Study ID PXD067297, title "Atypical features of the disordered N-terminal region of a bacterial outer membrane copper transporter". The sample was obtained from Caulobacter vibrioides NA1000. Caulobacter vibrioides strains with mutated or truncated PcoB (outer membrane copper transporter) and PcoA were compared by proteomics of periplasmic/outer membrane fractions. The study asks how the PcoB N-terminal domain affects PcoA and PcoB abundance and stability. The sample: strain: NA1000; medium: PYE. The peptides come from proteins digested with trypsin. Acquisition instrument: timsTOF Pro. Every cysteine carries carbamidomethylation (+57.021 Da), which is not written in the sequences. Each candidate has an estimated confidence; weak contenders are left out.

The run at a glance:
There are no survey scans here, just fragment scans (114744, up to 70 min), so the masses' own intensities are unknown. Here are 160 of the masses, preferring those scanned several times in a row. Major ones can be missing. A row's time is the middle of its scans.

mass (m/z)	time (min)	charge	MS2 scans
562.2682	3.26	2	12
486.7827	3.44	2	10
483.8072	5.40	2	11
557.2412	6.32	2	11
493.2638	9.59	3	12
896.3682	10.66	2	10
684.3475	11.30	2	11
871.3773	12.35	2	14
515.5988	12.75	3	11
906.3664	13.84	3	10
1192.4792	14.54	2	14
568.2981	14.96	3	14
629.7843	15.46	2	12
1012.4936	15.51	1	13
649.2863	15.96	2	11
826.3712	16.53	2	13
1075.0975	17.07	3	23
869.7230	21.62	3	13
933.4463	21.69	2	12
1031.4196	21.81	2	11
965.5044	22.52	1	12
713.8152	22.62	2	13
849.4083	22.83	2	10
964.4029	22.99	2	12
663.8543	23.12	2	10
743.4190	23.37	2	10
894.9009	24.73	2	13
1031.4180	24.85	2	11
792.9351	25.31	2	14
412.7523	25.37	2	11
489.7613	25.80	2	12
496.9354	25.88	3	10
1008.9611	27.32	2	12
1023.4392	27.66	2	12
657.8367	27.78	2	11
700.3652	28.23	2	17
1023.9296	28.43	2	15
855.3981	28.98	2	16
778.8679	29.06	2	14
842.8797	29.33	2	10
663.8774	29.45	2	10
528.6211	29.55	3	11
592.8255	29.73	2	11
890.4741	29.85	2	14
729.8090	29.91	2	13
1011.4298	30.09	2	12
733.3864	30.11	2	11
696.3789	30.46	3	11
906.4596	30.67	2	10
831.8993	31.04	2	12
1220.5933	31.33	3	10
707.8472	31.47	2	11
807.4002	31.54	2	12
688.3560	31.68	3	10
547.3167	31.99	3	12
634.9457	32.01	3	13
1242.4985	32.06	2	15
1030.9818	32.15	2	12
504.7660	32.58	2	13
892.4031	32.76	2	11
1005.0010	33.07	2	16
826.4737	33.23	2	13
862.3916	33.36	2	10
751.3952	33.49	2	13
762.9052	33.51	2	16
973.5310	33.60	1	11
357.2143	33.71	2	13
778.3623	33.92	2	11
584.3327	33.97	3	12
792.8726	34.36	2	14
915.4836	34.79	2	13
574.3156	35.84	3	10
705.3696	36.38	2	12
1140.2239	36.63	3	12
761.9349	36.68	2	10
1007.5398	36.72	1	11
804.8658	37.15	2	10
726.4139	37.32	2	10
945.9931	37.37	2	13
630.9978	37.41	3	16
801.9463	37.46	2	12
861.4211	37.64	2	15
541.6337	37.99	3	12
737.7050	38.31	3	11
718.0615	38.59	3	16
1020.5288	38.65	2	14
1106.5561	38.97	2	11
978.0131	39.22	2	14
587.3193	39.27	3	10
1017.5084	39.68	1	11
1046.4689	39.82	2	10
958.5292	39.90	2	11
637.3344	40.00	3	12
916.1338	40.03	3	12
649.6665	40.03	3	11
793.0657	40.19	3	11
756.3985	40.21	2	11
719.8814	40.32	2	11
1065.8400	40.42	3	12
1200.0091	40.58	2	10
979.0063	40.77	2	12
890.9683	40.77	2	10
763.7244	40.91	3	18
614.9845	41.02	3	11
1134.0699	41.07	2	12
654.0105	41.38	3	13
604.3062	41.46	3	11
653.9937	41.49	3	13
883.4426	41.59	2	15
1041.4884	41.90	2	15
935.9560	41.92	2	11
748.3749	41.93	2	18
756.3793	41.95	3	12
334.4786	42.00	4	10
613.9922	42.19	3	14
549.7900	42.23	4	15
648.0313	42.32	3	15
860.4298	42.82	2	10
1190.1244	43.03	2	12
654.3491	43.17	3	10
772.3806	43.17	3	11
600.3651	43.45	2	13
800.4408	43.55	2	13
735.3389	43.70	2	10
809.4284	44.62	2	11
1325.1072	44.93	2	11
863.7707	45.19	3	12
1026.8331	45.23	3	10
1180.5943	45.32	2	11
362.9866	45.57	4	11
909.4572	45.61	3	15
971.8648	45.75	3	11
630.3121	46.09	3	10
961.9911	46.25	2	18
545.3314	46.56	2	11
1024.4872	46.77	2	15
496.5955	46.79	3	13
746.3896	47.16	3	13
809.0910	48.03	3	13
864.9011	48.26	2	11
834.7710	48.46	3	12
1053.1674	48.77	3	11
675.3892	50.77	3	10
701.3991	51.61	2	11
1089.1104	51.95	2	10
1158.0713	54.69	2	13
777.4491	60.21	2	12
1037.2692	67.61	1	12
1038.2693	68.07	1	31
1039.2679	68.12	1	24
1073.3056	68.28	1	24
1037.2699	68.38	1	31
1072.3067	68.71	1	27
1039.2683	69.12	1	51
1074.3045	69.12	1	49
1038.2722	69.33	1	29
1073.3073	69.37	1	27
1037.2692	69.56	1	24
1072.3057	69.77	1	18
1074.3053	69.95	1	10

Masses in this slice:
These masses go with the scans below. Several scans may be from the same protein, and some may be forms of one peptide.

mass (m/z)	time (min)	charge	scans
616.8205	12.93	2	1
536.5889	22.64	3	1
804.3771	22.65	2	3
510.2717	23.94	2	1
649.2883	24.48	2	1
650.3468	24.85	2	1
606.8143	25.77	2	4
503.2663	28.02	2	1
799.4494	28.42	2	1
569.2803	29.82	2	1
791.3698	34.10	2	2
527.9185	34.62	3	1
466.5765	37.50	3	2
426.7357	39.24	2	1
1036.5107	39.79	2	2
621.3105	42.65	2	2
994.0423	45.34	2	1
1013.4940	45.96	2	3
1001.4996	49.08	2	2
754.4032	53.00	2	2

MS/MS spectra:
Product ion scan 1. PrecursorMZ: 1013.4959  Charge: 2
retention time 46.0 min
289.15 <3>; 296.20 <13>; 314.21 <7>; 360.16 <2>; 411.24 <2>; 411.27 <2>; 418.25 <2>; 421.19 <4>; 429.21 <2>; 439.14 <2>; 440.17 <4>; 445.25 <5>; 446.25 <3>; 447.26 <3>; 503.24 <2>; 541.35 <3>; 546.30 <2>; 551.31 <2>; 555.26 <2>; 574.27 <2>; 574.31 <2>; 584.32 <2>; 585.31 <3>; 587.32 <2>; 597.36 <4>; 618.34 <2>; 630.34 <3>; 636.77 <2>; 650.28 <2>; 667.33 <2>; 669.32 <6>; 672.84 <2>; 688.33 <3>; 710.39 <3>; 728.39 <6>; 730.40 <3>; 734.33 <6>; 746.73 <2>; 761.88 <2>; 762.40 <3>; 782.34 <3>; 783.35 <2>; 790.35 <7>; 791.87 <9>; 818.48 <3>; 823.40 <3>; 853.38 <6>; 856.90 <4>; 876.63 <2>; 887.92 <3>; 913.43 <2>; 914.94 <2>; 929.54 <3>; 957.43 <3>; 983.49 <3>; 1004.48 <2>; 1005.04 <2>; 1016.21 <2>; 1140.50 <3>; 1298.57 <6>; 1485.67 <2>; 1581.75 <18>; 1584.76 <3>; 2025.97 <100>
Assignments:
  296.20 b3-H2O
  314.21 b3
  445.25 b4
  650.28 y5-NH3
  667.33 y5
  710.39 b7-H2O
  728.39 b7
  734.33 y13-NH3²⁺
  782.34 y6
  853.38 y7
  856.90 y15²⁺
  913.43 y16²⁺
  1004.48 p-H2O²⁺
  1140.50 y9
  1298.57 y11
  1581.75 y14
  2025.97 p
Likeliest peptide: LSLMPSVSATWADSQYNR
Conf.: 90%
From: Putative outer membrane protein CC_0351 (CC_0351, Q9AB80)

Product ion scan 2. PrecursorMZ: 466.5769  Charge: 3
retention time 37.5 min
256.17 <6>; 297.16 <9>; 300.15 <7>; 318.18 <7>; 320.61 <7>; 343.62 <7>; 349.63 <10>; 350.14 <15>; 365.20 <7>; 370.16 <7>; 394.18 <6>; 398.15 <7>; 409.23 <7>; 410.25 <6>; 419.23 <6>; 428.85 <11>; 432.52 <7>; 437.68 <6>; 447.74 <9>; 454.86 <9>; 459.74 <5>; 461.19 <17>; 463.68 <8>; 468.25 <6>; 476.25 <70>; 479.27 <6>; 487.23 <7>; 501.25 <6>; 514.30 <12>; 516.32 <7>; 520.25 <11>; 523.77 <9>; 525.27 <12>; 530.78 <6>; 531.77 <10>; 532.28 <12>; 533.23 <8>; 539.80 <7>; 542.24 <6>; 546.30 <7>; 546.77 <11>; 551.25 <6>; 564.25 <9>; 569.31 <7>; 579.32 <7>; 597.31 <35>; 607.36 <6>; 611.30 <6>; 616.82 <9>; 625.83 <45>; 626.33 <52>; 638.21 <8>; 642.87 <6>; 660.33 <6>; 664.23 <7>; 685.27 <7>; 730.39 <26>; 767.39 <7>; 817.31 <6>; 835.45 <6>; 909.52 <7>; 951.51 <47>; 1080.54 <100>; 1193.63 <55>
Assignments:
  318.18 b3
  365.20 y6-H2O²⁺
  447.74 y7²⁺
  476.25 y8²⁺
  514.30 y4-NH3
  531.77 y9-H2O²⁺
  597.31 y10²⁺
  616.82 y11-H2O²⁺
  625.83 y11²⁺
  626.33 y11²⁺ M+1
  730.39 y6-NH3
  951.51 y8
  1080.54 y9
  1193.63 y10
Likeliest peptide: FGLEGFSESLRR
Conf.: 90%
From: 11-cis retinol dehydrogenase (CCNA_02954, A0A0H3CB30)

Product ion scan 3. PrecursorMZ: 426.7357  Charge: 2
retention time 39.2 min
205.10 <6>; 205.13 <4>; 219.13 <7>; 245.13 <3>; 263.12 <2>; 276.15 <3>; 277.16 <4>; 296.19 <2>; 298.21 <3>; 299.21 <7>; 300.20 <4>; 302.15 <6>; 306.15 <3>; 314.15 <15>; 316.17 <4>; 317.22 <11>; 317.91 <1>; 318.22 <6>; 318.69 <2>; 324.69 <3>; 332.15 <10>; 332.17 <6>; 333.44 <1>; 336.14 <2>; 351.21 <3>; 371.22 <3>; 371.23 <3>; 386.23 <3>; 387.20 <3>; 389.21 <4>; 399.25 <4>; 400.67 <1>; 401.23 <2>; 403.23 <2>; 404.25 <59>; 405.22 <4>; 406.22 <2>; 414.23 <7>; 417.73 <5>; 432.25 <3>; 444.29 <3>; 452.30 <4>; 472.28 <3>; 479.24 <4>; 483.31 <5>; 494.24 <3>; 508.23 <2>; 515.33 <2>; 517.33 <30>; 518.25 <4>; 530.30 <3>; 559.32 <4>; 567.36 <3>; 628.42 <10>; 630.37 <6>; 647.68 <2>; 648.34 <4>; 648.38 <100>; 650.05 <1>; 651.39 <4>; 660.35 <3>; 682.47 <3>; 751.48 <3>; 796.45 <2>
Assignments:
  205.10 b2
  245.13 ML internal
  299.21 y3-H2O
  317.22 y3
  324.69 y6²⁺
  336.14 b3
  386.23 y4-H2O
  389.21 y7-H2O²⁺
  404.25 y4
  417.73 p-H2O²⁺
  479.24 FMLS internal
  517.33 y5
  518.25 b5-H2O
  630.37 y6-H2O
  648.38 y6
Likeliest peptide: GFMLSLGK
Conf.: 98%
From: 11-cis retinol dehydrogenase (CCNA_02954, A0A0H3CB30)

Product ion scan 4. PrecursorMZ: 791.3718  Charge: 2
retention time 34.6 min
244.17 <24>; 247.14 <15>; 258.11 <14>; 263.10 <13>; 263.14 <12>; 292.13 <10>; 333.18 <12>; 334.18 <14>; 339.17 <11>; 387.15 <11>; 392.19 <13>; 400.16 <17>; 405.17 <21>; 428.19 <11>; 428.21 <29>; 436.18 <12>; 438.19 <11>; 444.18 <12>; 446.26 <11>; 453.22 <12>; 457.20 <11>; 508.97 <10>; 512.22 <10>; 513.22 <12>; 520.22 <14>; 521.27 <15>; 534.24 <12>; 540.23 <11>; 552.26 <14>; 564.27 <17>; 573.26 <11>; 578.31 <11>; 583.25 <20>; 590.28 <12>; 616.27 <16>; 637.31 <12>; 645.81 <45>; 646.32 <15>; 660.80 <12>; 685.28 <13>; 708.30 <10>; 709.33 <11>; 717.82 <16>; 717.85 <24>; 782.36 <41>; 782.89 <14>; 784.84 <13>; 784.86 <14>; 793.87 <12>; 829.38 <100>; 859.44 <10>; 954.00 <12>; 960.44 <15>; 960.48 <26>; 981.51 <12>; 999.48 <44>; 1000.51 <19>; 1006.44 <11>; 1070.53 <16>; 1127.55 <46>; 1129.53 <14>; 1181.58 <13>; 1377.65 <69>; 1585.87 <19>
Assignments:
  292.13 b3
  333.18 y3
  446.26 y4
  512.22 b5
  564.27 y11²⁺
  583.25 b6
  616.27 b12-H2O²⁺
  637.31 y12-NH3²⁺
  645.81 y12²⁺
  660.80 b13²⁺
  709.33 y14-NH3²⁺
  717.85 y14²⁺
  782.36 p-H2O²⁺
  829.38 y7
  999.48 y9
  1070.53 y10
  1127.55 y11
  1377.65 y13
Likeliest peptide: FGSYGAGIDHMLADK
Conf.: 99%
From: Uncharacterized protein (CCNA_00499, A0A0H3C4U1)

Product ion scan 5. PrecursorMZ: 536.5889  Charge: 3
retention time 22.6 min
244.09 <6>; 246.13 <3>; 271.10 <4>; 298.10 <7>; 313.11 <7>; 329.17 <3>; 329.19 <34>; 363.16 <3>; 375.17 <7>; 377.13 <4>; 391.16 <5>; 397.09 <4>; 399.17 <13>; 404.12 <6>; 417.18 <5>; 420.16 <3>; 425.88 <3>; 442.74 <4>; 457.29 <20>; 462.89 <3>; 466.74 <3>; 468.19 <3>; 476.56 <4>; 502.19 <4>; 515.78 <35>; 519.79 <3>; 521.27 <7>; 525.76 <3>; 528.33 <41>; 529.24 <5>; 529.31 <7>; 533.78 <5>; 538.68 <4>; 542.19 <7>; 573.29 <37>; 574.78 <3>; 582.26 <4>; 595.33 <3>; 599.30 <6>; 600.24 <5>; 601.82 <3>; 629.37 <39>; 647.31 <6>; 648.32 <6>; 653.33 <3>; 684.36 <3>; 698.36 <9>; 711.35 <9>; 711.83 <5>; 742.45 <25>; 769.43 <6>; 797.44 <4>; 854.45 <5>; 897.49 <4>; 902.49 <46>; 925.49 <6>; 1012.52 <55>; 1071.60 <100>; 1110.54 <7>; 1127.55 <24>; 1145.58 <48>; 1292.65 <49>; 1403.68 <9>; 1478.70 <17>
Assignments:
  244.09 DQ internal
  298.10 b3-H2O
  329.19 y3
  375.17 CLT internal
  391.16 FDQ internal
  442.74 y8-H2O²⁺
  457.29 y4
  515.78 y9²⁺
  528.33 y5
  573.29 y10²⁺
  629.37 y6
  711.35 y12²⁺
  742.45 y7
  902.49 y8
  1145.58 y10
  1292.65 y11
  1403.68 y12-H2O
  1478.70 y13
Likeliest peptide: EGEFDQCLTAKPGR
Conf.: 99%
From: Uncharacterized protein (CCNA_00499, A0A0H3C4U1)

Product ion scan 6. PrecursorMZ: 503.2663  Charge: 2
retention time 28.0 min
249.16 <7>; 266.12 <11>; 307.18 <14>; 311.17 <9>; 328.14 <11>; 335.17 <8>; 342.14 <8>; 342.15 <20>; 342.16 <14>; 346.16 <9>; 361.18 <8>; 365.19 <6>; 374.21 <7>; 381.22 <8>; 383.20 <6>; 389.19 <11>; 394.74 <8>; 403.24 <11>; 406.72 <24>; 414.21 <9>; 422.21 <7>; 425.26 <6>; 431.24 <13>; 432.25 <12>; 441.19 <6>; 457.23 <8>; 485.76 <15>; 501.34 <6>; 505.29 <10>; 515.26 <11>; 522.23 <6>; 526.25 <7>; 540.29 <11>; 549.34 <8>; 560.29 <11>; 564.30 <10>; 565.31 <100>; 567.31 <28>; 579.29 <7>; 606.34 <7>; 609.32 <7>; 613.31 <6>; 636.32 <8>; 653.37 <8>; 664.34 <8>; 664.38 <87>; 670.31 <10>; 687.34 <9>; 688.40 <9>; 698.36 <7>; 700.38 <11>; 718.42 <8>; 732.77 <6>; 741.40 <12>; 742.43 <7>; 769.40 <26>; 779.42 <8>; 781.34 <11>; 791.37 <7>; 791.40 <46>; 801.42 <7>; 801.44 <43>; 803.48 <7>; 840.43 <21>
Assignments:
  342.16 b3
  565.31 y5
  664.38 y6
  801.44 y7
Likeliest peptide: GFHVFGSVR
Conf.: 90%
From: 11-cis retinol dehydrogenase (CCNA_02954, A0A0H3CB30)

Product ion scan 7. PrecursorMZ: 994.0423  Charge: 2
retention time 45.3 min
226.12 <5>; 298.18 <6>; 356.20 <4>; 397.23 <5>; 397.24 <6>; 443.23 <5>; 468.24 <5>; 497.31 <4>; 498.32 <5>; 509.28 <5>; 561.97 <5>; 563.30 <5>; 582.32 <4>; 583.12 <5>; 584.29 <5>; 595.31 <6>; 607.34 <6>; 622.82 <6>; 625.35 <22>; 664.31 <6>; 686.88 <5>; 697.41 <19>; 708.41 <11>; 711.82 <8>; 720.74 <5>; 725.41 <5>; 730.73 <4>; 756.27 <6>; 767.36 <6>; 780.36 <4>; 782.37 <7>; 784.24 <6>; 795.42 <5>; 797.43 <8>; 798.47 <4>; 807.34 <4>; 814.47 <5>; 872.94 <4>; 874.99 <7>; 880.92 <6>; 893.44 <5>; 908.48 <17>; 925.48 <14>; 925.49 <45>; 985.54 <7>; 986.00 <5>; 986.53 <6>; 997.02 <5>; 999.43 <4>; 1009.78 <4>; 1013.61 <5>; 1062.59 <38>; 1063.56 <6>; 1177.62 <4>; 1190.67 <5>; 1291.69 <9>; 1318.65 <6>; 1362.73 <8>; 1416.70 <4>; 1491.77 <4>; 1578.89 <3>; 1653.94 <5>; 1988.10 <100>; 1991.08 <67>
Assignments:
  298.18 b3
  397.24 b4
  595.31 y5
  607.34 b6-H2O
  625.35 b6
  708.41 y6
  797.43 b8
  908.48 b9-NH3
  925.49 b9
  985.54 p-NH3²⁺
  1062.59 y10
  1190.67 y11
  1291.69 y12
  1362.73 y13
  1491.77 y14
  1578.89 b16
Likeliest peptide: SPIVVEATQPSAVLSVAYR
Conf.: 99%
From: Putative outer membrane protein CC_0351 (CC_0351, Q9AB80)

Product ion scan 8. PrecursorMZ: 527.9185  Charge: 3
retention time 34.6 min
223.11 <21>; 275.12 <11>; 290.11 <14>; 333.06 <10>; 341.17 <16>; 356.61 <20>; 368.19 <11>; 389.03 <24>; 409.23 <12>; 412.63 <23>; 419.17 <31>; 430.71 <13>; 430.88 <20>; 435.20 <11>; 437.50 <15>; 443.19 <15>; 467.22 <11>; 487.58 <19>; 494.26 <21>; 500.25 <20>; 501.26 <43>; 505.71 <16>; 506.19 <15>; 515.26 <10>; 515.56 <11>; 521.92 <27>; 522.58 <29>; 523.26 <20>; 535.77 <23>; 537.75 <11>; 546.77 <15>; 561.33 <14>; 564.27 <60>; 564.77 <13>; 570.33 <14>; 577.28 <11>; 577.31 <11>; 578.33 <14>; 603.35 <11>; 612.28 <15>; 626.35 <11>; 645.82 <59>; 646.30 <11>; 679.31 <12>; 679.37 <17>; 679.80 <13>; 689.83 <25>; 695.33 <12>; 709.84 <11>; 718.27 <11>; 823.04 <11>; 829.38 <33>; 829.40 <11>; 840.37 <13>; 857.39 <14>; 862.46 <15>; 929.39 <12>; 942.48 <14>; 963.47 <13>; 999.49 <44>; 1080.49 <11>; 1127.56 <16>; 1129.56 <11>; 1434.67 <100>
Same neutral mass as scan 4, in a different charge state and at about the same time. The peaks in common include scan 4's y7, y9, y11, y11²⁺ and y12²⁺.
Assignments:
  430.88 y12³⁺
  500.25 y9²⁺
  521.92 p-H2O³⁺
  535.77 y10²⁺
  564.27 y11²⁺
  577.31 y5
  645.82 y12²⁺
  829.38 y7
  942.48 y8
  999.49 y9
  1127.56 y11
  1434.67 y14
Likeliest peptide: FGSYGAGIDHMLADK
Conf.: 99%
From: Uncharacterized protein (CCNA_00499, A0A0H3C4U1)

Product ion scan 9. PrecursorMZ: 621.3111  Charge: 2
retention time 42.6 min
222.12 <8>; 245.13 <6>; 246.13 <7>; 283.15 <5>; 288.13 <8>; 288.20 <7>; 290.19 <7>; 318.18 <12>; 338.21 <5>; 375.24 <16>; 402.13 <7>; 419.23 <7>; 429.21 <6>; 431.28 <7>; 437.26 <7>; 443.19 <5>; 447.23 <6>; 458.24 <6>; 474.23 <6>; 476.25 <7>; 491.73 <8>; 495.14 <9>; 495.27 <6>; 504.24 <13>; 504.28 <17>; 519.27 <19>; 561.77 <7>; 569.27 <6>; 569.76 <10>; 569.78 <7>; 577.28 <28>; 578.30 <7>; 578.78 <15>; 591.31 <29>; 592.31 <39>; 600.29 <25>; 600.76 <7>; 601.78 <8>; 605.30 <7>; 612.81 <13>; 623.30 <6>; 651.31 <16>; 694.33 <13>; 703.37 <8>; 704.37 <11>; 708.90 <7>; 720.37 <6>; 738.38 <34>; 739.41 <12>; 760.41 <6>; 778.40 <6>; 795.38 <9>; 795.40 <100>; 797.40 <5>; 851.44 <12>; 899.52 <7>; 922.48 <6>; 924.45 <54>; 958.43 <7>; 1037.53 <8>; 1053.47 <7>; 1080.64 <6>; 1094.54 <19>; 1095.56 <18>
Relative to scan 2, this peptide measures about 156.10 Da lighter. The peaks in common include scan 2's b3. Shifted by that mass: that scan's y8 to 795.40 (y7 here), y9 to 924.45 (y8 here), y10 to 1037.53 (y9 here).
Assignments:
  288.20 y2
  290.19 a3
  318.18 b3
  375.24 y3
  419.23 a4
  429.21 b4-H2O
  447.23 b4
  476.25 a5
  504.24 b5
  504.28 y4
  519.27 y9²⁺
  591.31 y5
  612.81 p-NH3²⁺
  651.31 b6
  720.37 y6-H2O
  738.38 y6
  795.40 y7
  924.45 y8
  1037.53 y9
  1094.54 y10
Likeliest peptide: FGLEGFSESLR
Conf.: 99%
From: 11-cis retinol dehydrogenase (CCNA_02954, A0A0H3CB30)

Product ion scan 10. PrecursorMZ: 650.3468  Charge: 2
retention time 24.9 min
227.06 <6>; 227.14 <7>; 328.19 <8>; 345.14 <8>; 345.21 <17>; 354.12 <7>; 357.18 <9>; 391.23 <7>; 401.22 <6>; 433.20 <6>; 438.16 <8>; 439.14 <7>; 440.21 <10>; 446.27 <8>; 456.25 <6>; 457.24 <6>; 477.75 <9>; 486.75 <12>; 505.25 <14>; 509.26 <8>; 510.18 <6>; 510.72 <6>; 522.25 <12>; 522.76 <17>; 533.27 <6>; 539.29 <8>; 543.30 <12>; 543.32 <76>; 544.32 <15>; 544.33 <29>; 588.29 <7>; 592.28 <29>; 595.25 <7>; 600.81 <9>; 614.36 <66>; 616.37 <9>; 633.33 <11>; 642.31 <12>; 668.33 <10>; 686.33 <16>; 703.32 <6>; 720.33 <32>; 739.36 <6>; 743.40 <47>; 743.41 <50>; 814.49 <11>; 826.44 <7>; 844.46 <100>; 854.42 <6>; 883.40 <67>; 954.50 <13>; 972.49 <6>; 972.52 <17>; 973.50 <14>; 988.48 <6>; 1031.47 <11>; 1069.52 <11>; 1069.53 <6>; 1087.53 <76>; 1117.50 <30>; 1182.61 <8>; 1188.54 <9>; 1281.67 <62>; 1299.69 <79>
Assignments:
  328.19 b3
  357.18 LDQ internal
  446.27 y4
  456.25 b4
  477.75 y9-H2O²⁺
  486.75 y9²⁺
  539.29 b5-H2O
  543.32 y5
  600.81 y11²⁺
  614.36 y6
  668.33 b6-H2O
  686.33 b6
  739.36 b7-H2O
  743.41 y7
  826.44 y8-H2O
  844.46 y8
  854.42 b8
  954.50 y9-H2O
  972.52 y9
  1069.53 y10-H2O
  1087.53 y10
  1182.61 y11-H2O
  1299.69 p
Likeliest peptide: VLDQTEAPALSR
Conf.: 99%
From: HipA-related phosphatidylinositol 3/4-kinase (CCNA_02821, A0A0H3CA27)
Likely interfering peptide: IASFYQSCTPK/2 at m/z 651.31, with y3 345.21, y4 505.25, y5 592.28, y7 883.40, y9 1117.50, y10 1188.54

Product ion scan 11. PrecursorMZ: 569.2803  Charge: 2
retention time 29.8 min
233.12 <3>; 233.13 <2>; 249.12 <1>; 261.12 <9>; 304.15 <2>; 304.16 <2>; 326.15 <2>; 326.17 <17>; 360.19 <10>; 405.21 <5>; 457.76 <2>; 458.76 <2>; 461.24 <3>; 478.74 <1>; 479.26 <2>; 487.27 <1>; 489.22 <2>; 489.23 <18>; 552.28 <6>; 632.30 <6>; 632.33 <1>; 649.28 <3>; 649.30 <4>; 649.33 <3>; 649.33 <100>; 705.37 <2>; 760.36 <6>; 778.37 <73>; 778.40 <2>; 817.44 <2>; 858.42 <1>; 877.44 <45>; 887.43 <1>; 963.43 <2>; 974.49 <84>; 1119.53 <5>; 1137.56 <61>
Assignments: none
Likeliest peptide: no confident match

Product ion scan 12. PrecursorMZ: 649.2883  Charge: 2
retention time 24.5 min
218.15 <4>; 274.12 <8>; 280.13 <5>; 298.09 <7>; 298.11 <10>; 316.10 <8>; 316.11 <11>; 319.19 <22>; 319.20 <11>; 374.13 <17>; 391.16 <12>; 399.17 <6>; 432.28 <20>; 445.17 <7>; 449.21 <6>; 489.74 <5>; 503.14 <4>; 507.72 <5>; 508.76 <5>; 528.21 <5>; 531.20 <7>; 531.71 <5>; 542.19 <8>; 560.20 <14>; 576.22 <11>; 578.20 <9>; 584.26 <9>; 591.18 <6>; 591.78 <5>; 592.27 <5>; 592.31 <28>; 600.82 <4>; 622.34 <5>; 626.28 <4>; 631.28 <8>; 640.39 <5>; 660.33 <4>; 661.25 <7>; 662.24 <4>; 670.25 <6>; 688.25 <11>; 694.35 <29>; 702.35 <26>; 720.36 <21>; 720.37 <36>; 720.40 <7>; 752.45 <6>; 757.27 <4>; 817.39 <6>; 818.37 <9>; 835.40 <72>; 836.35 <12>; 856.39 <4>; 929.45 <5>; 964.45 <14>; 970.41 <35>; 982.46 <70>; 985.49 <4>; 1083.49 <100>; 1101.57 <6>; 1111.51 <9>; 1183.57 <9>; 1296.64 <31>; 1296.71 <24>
Compared with scan 5, the neutral mass is about 310.18 Da lighter. Moved by the same mass: scan 5's y5 to 218.15 (y2 here), y6 to 319.19 (y3 here), y7 to 432.28 (y4 here), y8 to 592.31 (y5 here), y10 to 835.40 (y7 here).
Assignments:
  218.15 y2
  298.11 b3-H2O
  316.11 b3
  319.19 y3
  391.16 FDQ internal
  432.28 y4
  445.17 b4-H2O
  560.20 b5-H2O
  578.20 b5
  592.31 y5
  688.25 b6-H2O
  720.37 y6
  817.39 y7-H2O
  818.37 y7-NH3
  835.40 y7
  964.45 y8-H2O
  982.46 y8
  1111.51 y9
Likeliest peptide: EGEFDQCLTAK
Conf.: 99%
From: Uncharacterized protein (CCNA_00499, A0A0H3C4U1)

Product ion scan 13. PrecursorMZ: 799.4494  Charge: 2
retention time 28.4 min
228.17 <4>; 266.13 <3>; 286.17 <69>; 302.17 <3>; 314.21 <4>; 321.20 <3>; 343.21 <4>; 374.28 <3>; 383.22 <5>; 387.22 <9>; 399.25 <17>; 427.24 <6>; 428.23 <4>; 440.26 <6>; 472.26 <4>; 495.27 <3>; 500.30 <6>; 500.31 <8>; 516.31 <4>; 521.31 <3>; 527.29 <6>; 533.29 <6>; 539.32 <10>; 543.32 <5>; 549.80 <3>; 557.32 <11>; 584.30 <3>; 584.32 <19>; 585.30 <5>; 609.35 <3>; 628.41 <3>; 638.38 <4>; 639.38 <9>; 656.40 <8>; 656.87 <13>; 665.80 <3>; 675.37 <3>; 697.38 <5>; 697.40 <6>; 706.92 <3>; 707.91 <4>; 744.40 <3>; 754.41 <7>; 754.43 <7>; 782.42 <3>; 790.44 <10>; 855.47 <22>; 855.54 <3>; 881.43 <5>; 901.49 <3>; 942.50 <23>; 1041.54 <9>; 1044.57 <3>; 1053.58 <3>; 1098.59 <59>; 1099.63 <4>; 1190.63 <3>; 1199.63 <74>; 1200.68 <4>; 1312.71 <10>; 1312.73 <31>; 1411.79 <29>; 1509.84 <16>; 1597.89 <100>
Assignments:
  266.13 GHA internal
  286.17 b3
  302.17 y3-NH3
  314.21 VIT internal
  399.25 b4
  428.23 y9²⁺
  500.31 b5
  527.29 y5
  539.32 b6-H2O
  549.80 y12²⁺
  557.32 b6
  584.32 y6
  638.38 b7-H2O
  656.40 b7
  656.87 y14²⁺
  697.40 y7
  754.43 y8
  790.44 p-H2O²⁺
  855.47 y9
  901.49 b10
  942.50 y10
  1053.58 b12-H2O
  1098.59 y12
  1190.63 b13-H2O
  1199.63 y13
  1312.73 y14
  1411.79 y15
  1597.89 p
Likeliest peptide: SVVITGVSTGIGHAATK
Conf.: 99%
From: 11-cis retinol dehydrogenase (CCNA_02954, A0A0H3CB30)

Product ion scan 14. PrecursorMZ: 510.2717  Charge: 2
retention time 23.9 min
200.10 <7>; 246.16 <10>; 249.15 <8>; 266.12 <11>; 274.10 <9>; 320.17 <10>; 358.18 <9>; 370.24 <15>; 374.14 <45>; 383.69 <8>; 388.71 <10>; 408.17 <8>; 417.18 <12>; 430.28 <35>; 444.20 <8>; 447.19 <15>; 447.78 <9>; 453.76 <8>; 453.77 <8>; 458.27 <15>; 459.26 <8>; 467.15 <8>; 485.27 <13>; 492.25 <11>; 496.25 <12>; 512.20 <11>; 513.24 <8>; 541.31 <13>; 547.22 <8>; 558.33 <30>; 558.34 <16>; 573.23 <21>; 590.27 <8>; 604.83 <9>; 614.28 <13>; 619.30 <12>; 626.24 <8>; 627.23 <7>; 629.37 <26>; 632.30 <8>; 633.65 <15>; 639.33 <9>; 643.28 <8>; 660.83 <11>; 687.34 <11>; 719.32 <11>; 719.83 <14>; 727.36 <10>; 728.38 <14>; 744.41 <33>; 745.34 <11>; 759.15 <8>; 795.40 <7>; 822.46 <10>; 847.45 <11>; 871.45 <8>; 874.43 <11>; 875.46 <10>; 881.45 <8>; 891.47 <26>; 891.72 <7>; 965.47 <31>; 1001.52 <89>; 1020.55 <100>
Assignments:
  246.16 y2
  374.14 b3-NH3
  430.28 y4
  541.31 y5-NH3
  558.34 y5
  573.23 b5-NH3
  629.37 y6
  643.28 b6-H2O
  744.41 y7
  874.43 y8-NH3
  891.47 y8
Likeliest peptide: QFDAQAIAR
Conf.: 90%
From: HipA-related phosphatidylinositol 3/4-kinase (CCNA_02821, A0A0H3CA27)

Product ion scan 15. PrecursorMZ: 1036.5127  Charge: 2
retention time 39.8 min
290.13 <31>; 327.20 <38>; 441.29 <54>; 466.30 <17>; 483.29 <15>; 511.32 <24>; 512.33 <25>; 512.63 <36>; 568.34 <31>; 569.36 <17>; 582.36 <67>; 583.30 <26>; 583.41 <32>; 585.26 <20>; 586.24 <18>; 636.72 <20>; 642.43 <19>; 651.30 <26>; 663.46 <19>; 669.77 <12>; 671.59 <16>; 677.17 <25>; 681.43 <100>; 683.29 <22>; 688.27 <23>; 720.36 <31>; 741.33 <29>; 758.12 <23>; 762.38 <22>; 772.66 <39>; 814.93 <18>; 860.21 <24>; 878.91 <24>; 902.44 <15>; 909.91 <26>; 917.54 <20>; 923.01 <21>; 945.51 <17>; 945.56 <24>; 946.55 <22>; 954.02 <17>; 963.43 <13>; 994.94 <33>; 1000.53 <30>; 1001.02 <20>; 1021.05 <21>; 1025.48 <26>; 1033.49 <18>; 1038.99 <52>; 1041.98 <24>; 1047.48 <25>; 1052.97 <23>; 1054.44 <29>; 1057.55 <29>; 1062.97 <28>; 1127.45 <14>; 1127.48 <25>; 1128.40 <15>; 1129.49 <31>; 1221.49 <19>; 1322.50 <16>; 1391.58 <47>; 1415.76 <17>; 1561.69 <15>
Assignments:
  327.20 b4
  511.32 b6
  582.36 b7
  681.43 b8
  1127.48 y10
  1391.58 y12
  1561.69 y14
Likeliest peptide: AVVGIAAVYTPGYQGGDDYR
Conf.: 90%
From: Putative outer membrane protein CC_0351 (CC_0351, Q9AB80)

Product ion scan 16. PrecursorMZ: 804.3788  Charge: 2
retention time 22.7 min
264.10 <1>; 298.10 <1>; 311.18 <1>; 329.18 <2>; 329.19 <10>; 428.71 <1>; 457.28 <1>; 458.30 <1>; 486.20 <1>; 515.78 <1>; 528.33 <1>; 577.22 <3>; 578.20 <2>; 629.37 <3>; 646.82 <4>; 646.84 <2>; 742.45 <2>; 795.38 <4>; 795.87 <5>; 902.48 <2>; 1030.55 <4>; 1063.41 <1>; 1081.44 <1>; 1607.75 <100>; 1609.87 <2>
The same neutral mass as scan 5, at another charge and at about the same time. The peaks in common include that scan's y3, y4, y5, y6, y7, y8 and y9²⁺.
Assignments:
  298.10 b3-H2O
  311.18 y3-H2O
  329.19 y3
  457.28 y4
  515.78 y9²⁺
  528.33 y5
  578.20 b5
  629.37 y6
  646.82 y11²⁺
  742.45 y7
  795.38 p-H2O²⁺
  795.87 p-NH3²⁺
  902.48 y8
  1030.55 y9
  1063.41 b9-NH3
  1607.75 p
Likeliest peptide: EGEFDQCLTAKPGR
Conf.: 99%
From: Uncharacterized protein (CCNA_00499, A0A0H3C4U1)

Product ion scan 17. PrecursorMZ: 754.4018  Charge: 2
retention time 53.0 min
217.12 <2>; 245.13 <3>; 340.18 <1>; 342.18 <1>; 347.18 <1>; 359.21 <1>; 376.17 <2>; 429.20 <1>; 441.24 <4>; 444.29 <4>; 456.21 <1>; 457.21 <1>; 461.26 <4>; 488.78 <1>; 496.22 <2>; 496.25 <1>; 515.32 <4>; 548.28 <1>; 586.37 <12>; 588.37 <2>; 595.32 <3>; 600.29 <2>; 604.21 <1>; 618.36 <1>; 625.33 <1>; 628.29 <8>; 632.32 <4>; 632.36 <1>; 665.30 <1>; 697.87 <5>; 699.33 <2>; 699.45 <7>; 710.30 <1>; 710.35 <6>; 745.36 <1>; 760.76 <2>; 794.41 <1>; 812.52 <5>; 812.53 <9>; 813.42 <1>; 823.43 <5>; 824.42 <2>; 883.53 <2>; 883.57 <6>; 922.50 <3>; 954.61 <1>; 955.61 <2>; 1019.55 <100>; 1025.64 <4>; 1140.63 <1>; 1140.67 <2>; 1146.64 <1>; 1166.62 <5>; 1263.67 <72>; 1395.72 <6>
Assignments:
  245.13 b2
  342.18 b3
  376.17 MPF internal
  496.25 y4
  595.32 y5
  697.87 y12²⁺
  710.35 y6
  823.43 y7
  922.50 y8
  1019.55 y9
  1166.62 y10
  1263.67 y11
Likeliest peptide: LMPFPVIDVTYGR
Conf.: 99%
From: Putative outer membrane protein CC_0351 (CC_0351, Q9AB80)

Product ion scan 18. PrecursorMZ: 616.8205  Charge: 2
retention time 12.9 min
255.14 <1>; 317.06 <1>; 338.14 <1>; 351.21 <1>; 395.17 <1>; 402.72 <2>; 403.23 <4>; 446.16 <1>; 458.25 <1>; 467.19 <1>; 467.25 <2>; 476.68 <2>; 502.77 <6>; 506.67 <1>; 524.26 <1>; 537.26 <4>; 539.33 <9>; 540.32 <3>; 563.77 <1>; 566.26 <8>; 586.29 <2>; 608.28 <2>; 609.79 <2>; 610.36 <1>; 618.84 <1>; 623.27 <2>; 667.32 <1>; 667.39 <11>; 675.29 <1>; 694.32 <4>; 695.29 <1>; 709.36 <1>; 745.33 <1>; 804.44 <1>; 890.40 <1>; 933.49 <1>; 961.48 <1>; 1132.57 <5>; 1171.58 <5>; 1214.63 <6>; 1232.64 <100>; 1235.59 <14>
Assignments:
  255.14 y2-NH3
  395.17 AEHG internal
  402.72 y8²⁺
  458.25 y9-H2O²⁺
  467.19 EAEH internal
  467.25 y9²⁺
  502.77 y10²⁺
  539.33 y5
  566.26 b5
  610.36 y6
  623.27 b6
  667.39 y7
  694.32 b7
  804.44 y8
  933.49 y9
  961.48 b10
  1232.64 p
Likeliest peptide: VEAEHGAPVAPR
Conf.: 99%
From: Multidrug resistance protein (CCNA_00385, A0A0H3C4F6)

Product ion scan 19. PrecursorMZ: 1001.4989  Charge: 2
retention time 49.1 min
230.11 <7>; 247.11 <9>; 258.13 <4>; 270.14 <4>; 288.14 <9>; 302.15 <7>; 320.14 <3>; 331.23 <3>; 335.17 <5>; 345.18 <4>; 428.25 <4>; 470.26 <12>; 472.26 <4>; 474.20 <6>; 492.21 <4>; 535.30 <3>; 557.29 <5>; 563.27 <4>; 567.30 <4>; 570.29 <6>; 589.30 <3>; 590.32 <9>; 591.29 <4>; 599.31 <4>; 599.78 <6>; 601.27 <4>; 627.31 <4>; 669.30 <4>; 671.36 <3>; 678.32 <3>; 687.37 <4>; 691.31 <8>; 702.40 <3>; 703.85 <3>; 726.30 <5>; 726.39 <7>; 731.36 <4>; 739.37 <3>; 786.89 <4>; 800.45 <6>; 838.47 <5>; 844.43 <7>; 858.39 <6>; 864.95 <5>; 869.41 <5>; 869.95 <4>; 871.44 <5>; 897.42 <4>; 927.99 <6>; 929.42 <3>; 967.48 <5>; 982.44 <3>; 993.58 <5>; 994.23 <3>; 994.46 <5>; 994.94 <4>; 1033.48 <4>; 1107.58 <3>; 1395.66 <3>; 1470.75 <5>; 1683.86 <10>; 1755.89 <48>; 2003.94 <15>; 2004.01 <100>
Assignments:
  247.11 y2
  270.14 b3
  470.26 b5
  589.30 b12-NH3²⁺
  599.31 b6
  671.36 b13²⁺
  869.95 b17-NH3²⁺
  1470.75 b14
  1755.89 b17
Likeliest peptide: APTSIEGPDGLRFETIAPM
Conf.: 90%
From: Uncharacterized protein (CCNA_00499, A0A0H3C4U1)

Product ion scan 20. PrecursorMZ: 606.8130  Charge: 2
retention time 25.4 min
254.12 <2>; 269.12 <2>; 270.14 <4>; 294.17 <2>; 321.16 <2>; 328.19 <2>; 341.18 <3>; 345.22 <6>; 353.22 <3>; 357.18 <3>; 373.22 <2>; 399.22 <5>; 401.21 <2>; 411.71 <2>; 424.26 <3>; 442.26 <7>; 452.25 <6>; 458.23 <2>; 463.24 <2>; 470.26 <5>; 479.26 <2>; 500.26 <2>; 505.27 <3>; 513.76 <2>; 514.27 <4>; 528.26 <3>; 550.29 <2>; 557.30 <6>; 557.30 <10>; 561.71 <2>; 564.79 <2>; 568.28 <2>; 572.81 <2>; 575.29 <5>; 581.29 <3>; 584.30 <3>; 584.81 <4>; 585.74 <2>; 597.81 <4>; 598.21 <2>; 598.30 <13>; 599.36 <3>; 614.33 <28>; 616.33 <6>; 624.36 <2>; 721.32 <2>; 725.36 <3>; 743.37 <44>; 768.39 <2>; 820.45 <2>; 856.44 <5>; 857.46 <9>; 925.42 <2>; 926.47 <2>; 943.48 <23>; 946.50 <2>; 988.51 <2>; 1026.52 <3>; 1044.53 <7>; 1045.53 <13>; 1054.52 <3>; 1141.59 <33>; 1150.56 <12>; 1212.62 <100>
Assignments:
  270.14 b3
  345.22 y3
  357.18 b4
  399.22 PTSI internal
  442.26 a5
  452.25 b5-H2O
  463.24 y9-H2O²⁺
  470.26 b5
  513.76 y10-H2O²⁺
  557.30 y5
  581.29 b6-H2O
  597.81 p-H2O²⁺
  598.30 p-NH3²⁺
  614.33 y6
  725.36 y7-H2O
  743.37 y7
  856.44 y8
  925.42 b10
  926.47 y9-NH3
  943.48 y9
  1026.52 y10-H2O
  1044.53 y10
  1141.59 y11
  1212.62 p
Likeliest peptide: APTSIEGPDGLR
Conf.: 99%
From: Uncharacterized protein (CCNA_00499, A0A0H3C4U1)

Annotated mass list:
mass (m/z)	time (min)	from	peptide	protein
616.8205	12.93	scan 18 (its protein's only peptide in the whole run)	VEAEHGAPVAPR	Multidrug resistance protein (A0A0H3C4F6) (rests on one peptide)
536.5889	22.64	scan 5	EGEFDQCLTAKPGR	Uncharacterized protein (A0A0H3C4U1)
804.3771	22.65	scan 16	EGEFDQCLTAKPGR	Uncharacterized protein (A0A0H3C4U1)
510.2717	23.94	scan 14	QFDAQAIAR	HipA-related phosphatidylinositol 3/4-kinase (A0A0H3CA27)
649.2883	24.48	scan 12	EGEFDQCLTAK	Uncharacterized protein (A0A0H3C4U1)
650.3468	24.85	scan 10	VLDQTEAPALSR	HipA-related phosphatidylinositol 3/4-kinase (A0A0H3CA27)
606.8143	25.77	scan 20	APTSIEGPDGLR	Uncharacterized protein (A0A0H3C4U1)
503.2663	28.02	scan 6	GFHVFGSVR	11-cis retinol dehydrogenase (A0A0H3CB30)
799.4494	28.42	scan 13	SVVITGVSTGIGHAATK	11-cis retinol dehydrogenase (A0A0H3CB30)
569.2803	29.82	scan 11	unknown	-
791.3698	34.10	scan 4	FGSYGAGIDHMLADK	Uncharacterized protein (A0A0H3C4U1)
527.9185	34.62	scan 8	FGSYGAGIDHMLADK	Uncharacterized protein (A0A0H3C4U1)
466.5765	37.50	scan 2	FGLEGFSESLRR	11-cis retinol dehydrogenase (A0A0H3CB30)
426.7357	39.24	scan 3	GFMLSLGK	11-cis retinol dehydrogenase (A0A0H3CB30)
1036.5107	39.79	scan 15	AVVGIAAVYTPGYQGGDDYR	CC_0351
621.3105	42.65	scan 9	FGLEGFSESLR	11-cis retinol dehydrogenase (A0A0H3CB30)
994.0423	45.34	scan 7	SPIVVEATQPSAVLSVAYR	CC_0351
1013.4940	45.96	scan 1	LSLMPSVSATWADSQYNR	CC_0351
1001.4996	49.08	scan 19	APTSIEGPDGLRFETIAPM	Uncharacterized protein (A0A0H3C4U1)
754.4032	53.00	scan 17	LMPFPVIDVTYGR	CC_0351

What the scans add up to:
- Scans 1, 7, 15 and 17: 4 peptides of Putative outer membrane protein CC_0351 (CC_0351, Q9AB80). These scans cover residues 34-66, 159-176 and 235-253 of its 254 residues.
- Scans 2, 3, 6, 9 and 13: 5 peptides of 11-cis retinol dehydrogenase (CCNA_02954, A0A0H3CB30). These scans cover residues 6-22, 28-36, 162-173 and 220-227 of its 283 residues.
- Scans 4, 5, 8, 12, 16, 19 and 20: 5 peptides of Uncharacterized protein (CCNA_00499, A0A0H3C4U1). These scans cover residues 34-48, 70-83 and 103-121 of its 121 residues.
- Scans 10 and 14: 2 peptides of HipA-related phosphatidylinositol 3/4-kinase (CCNA_02821, A0A0H3CA27). These scans cover residues 271-291 of its 444 residues.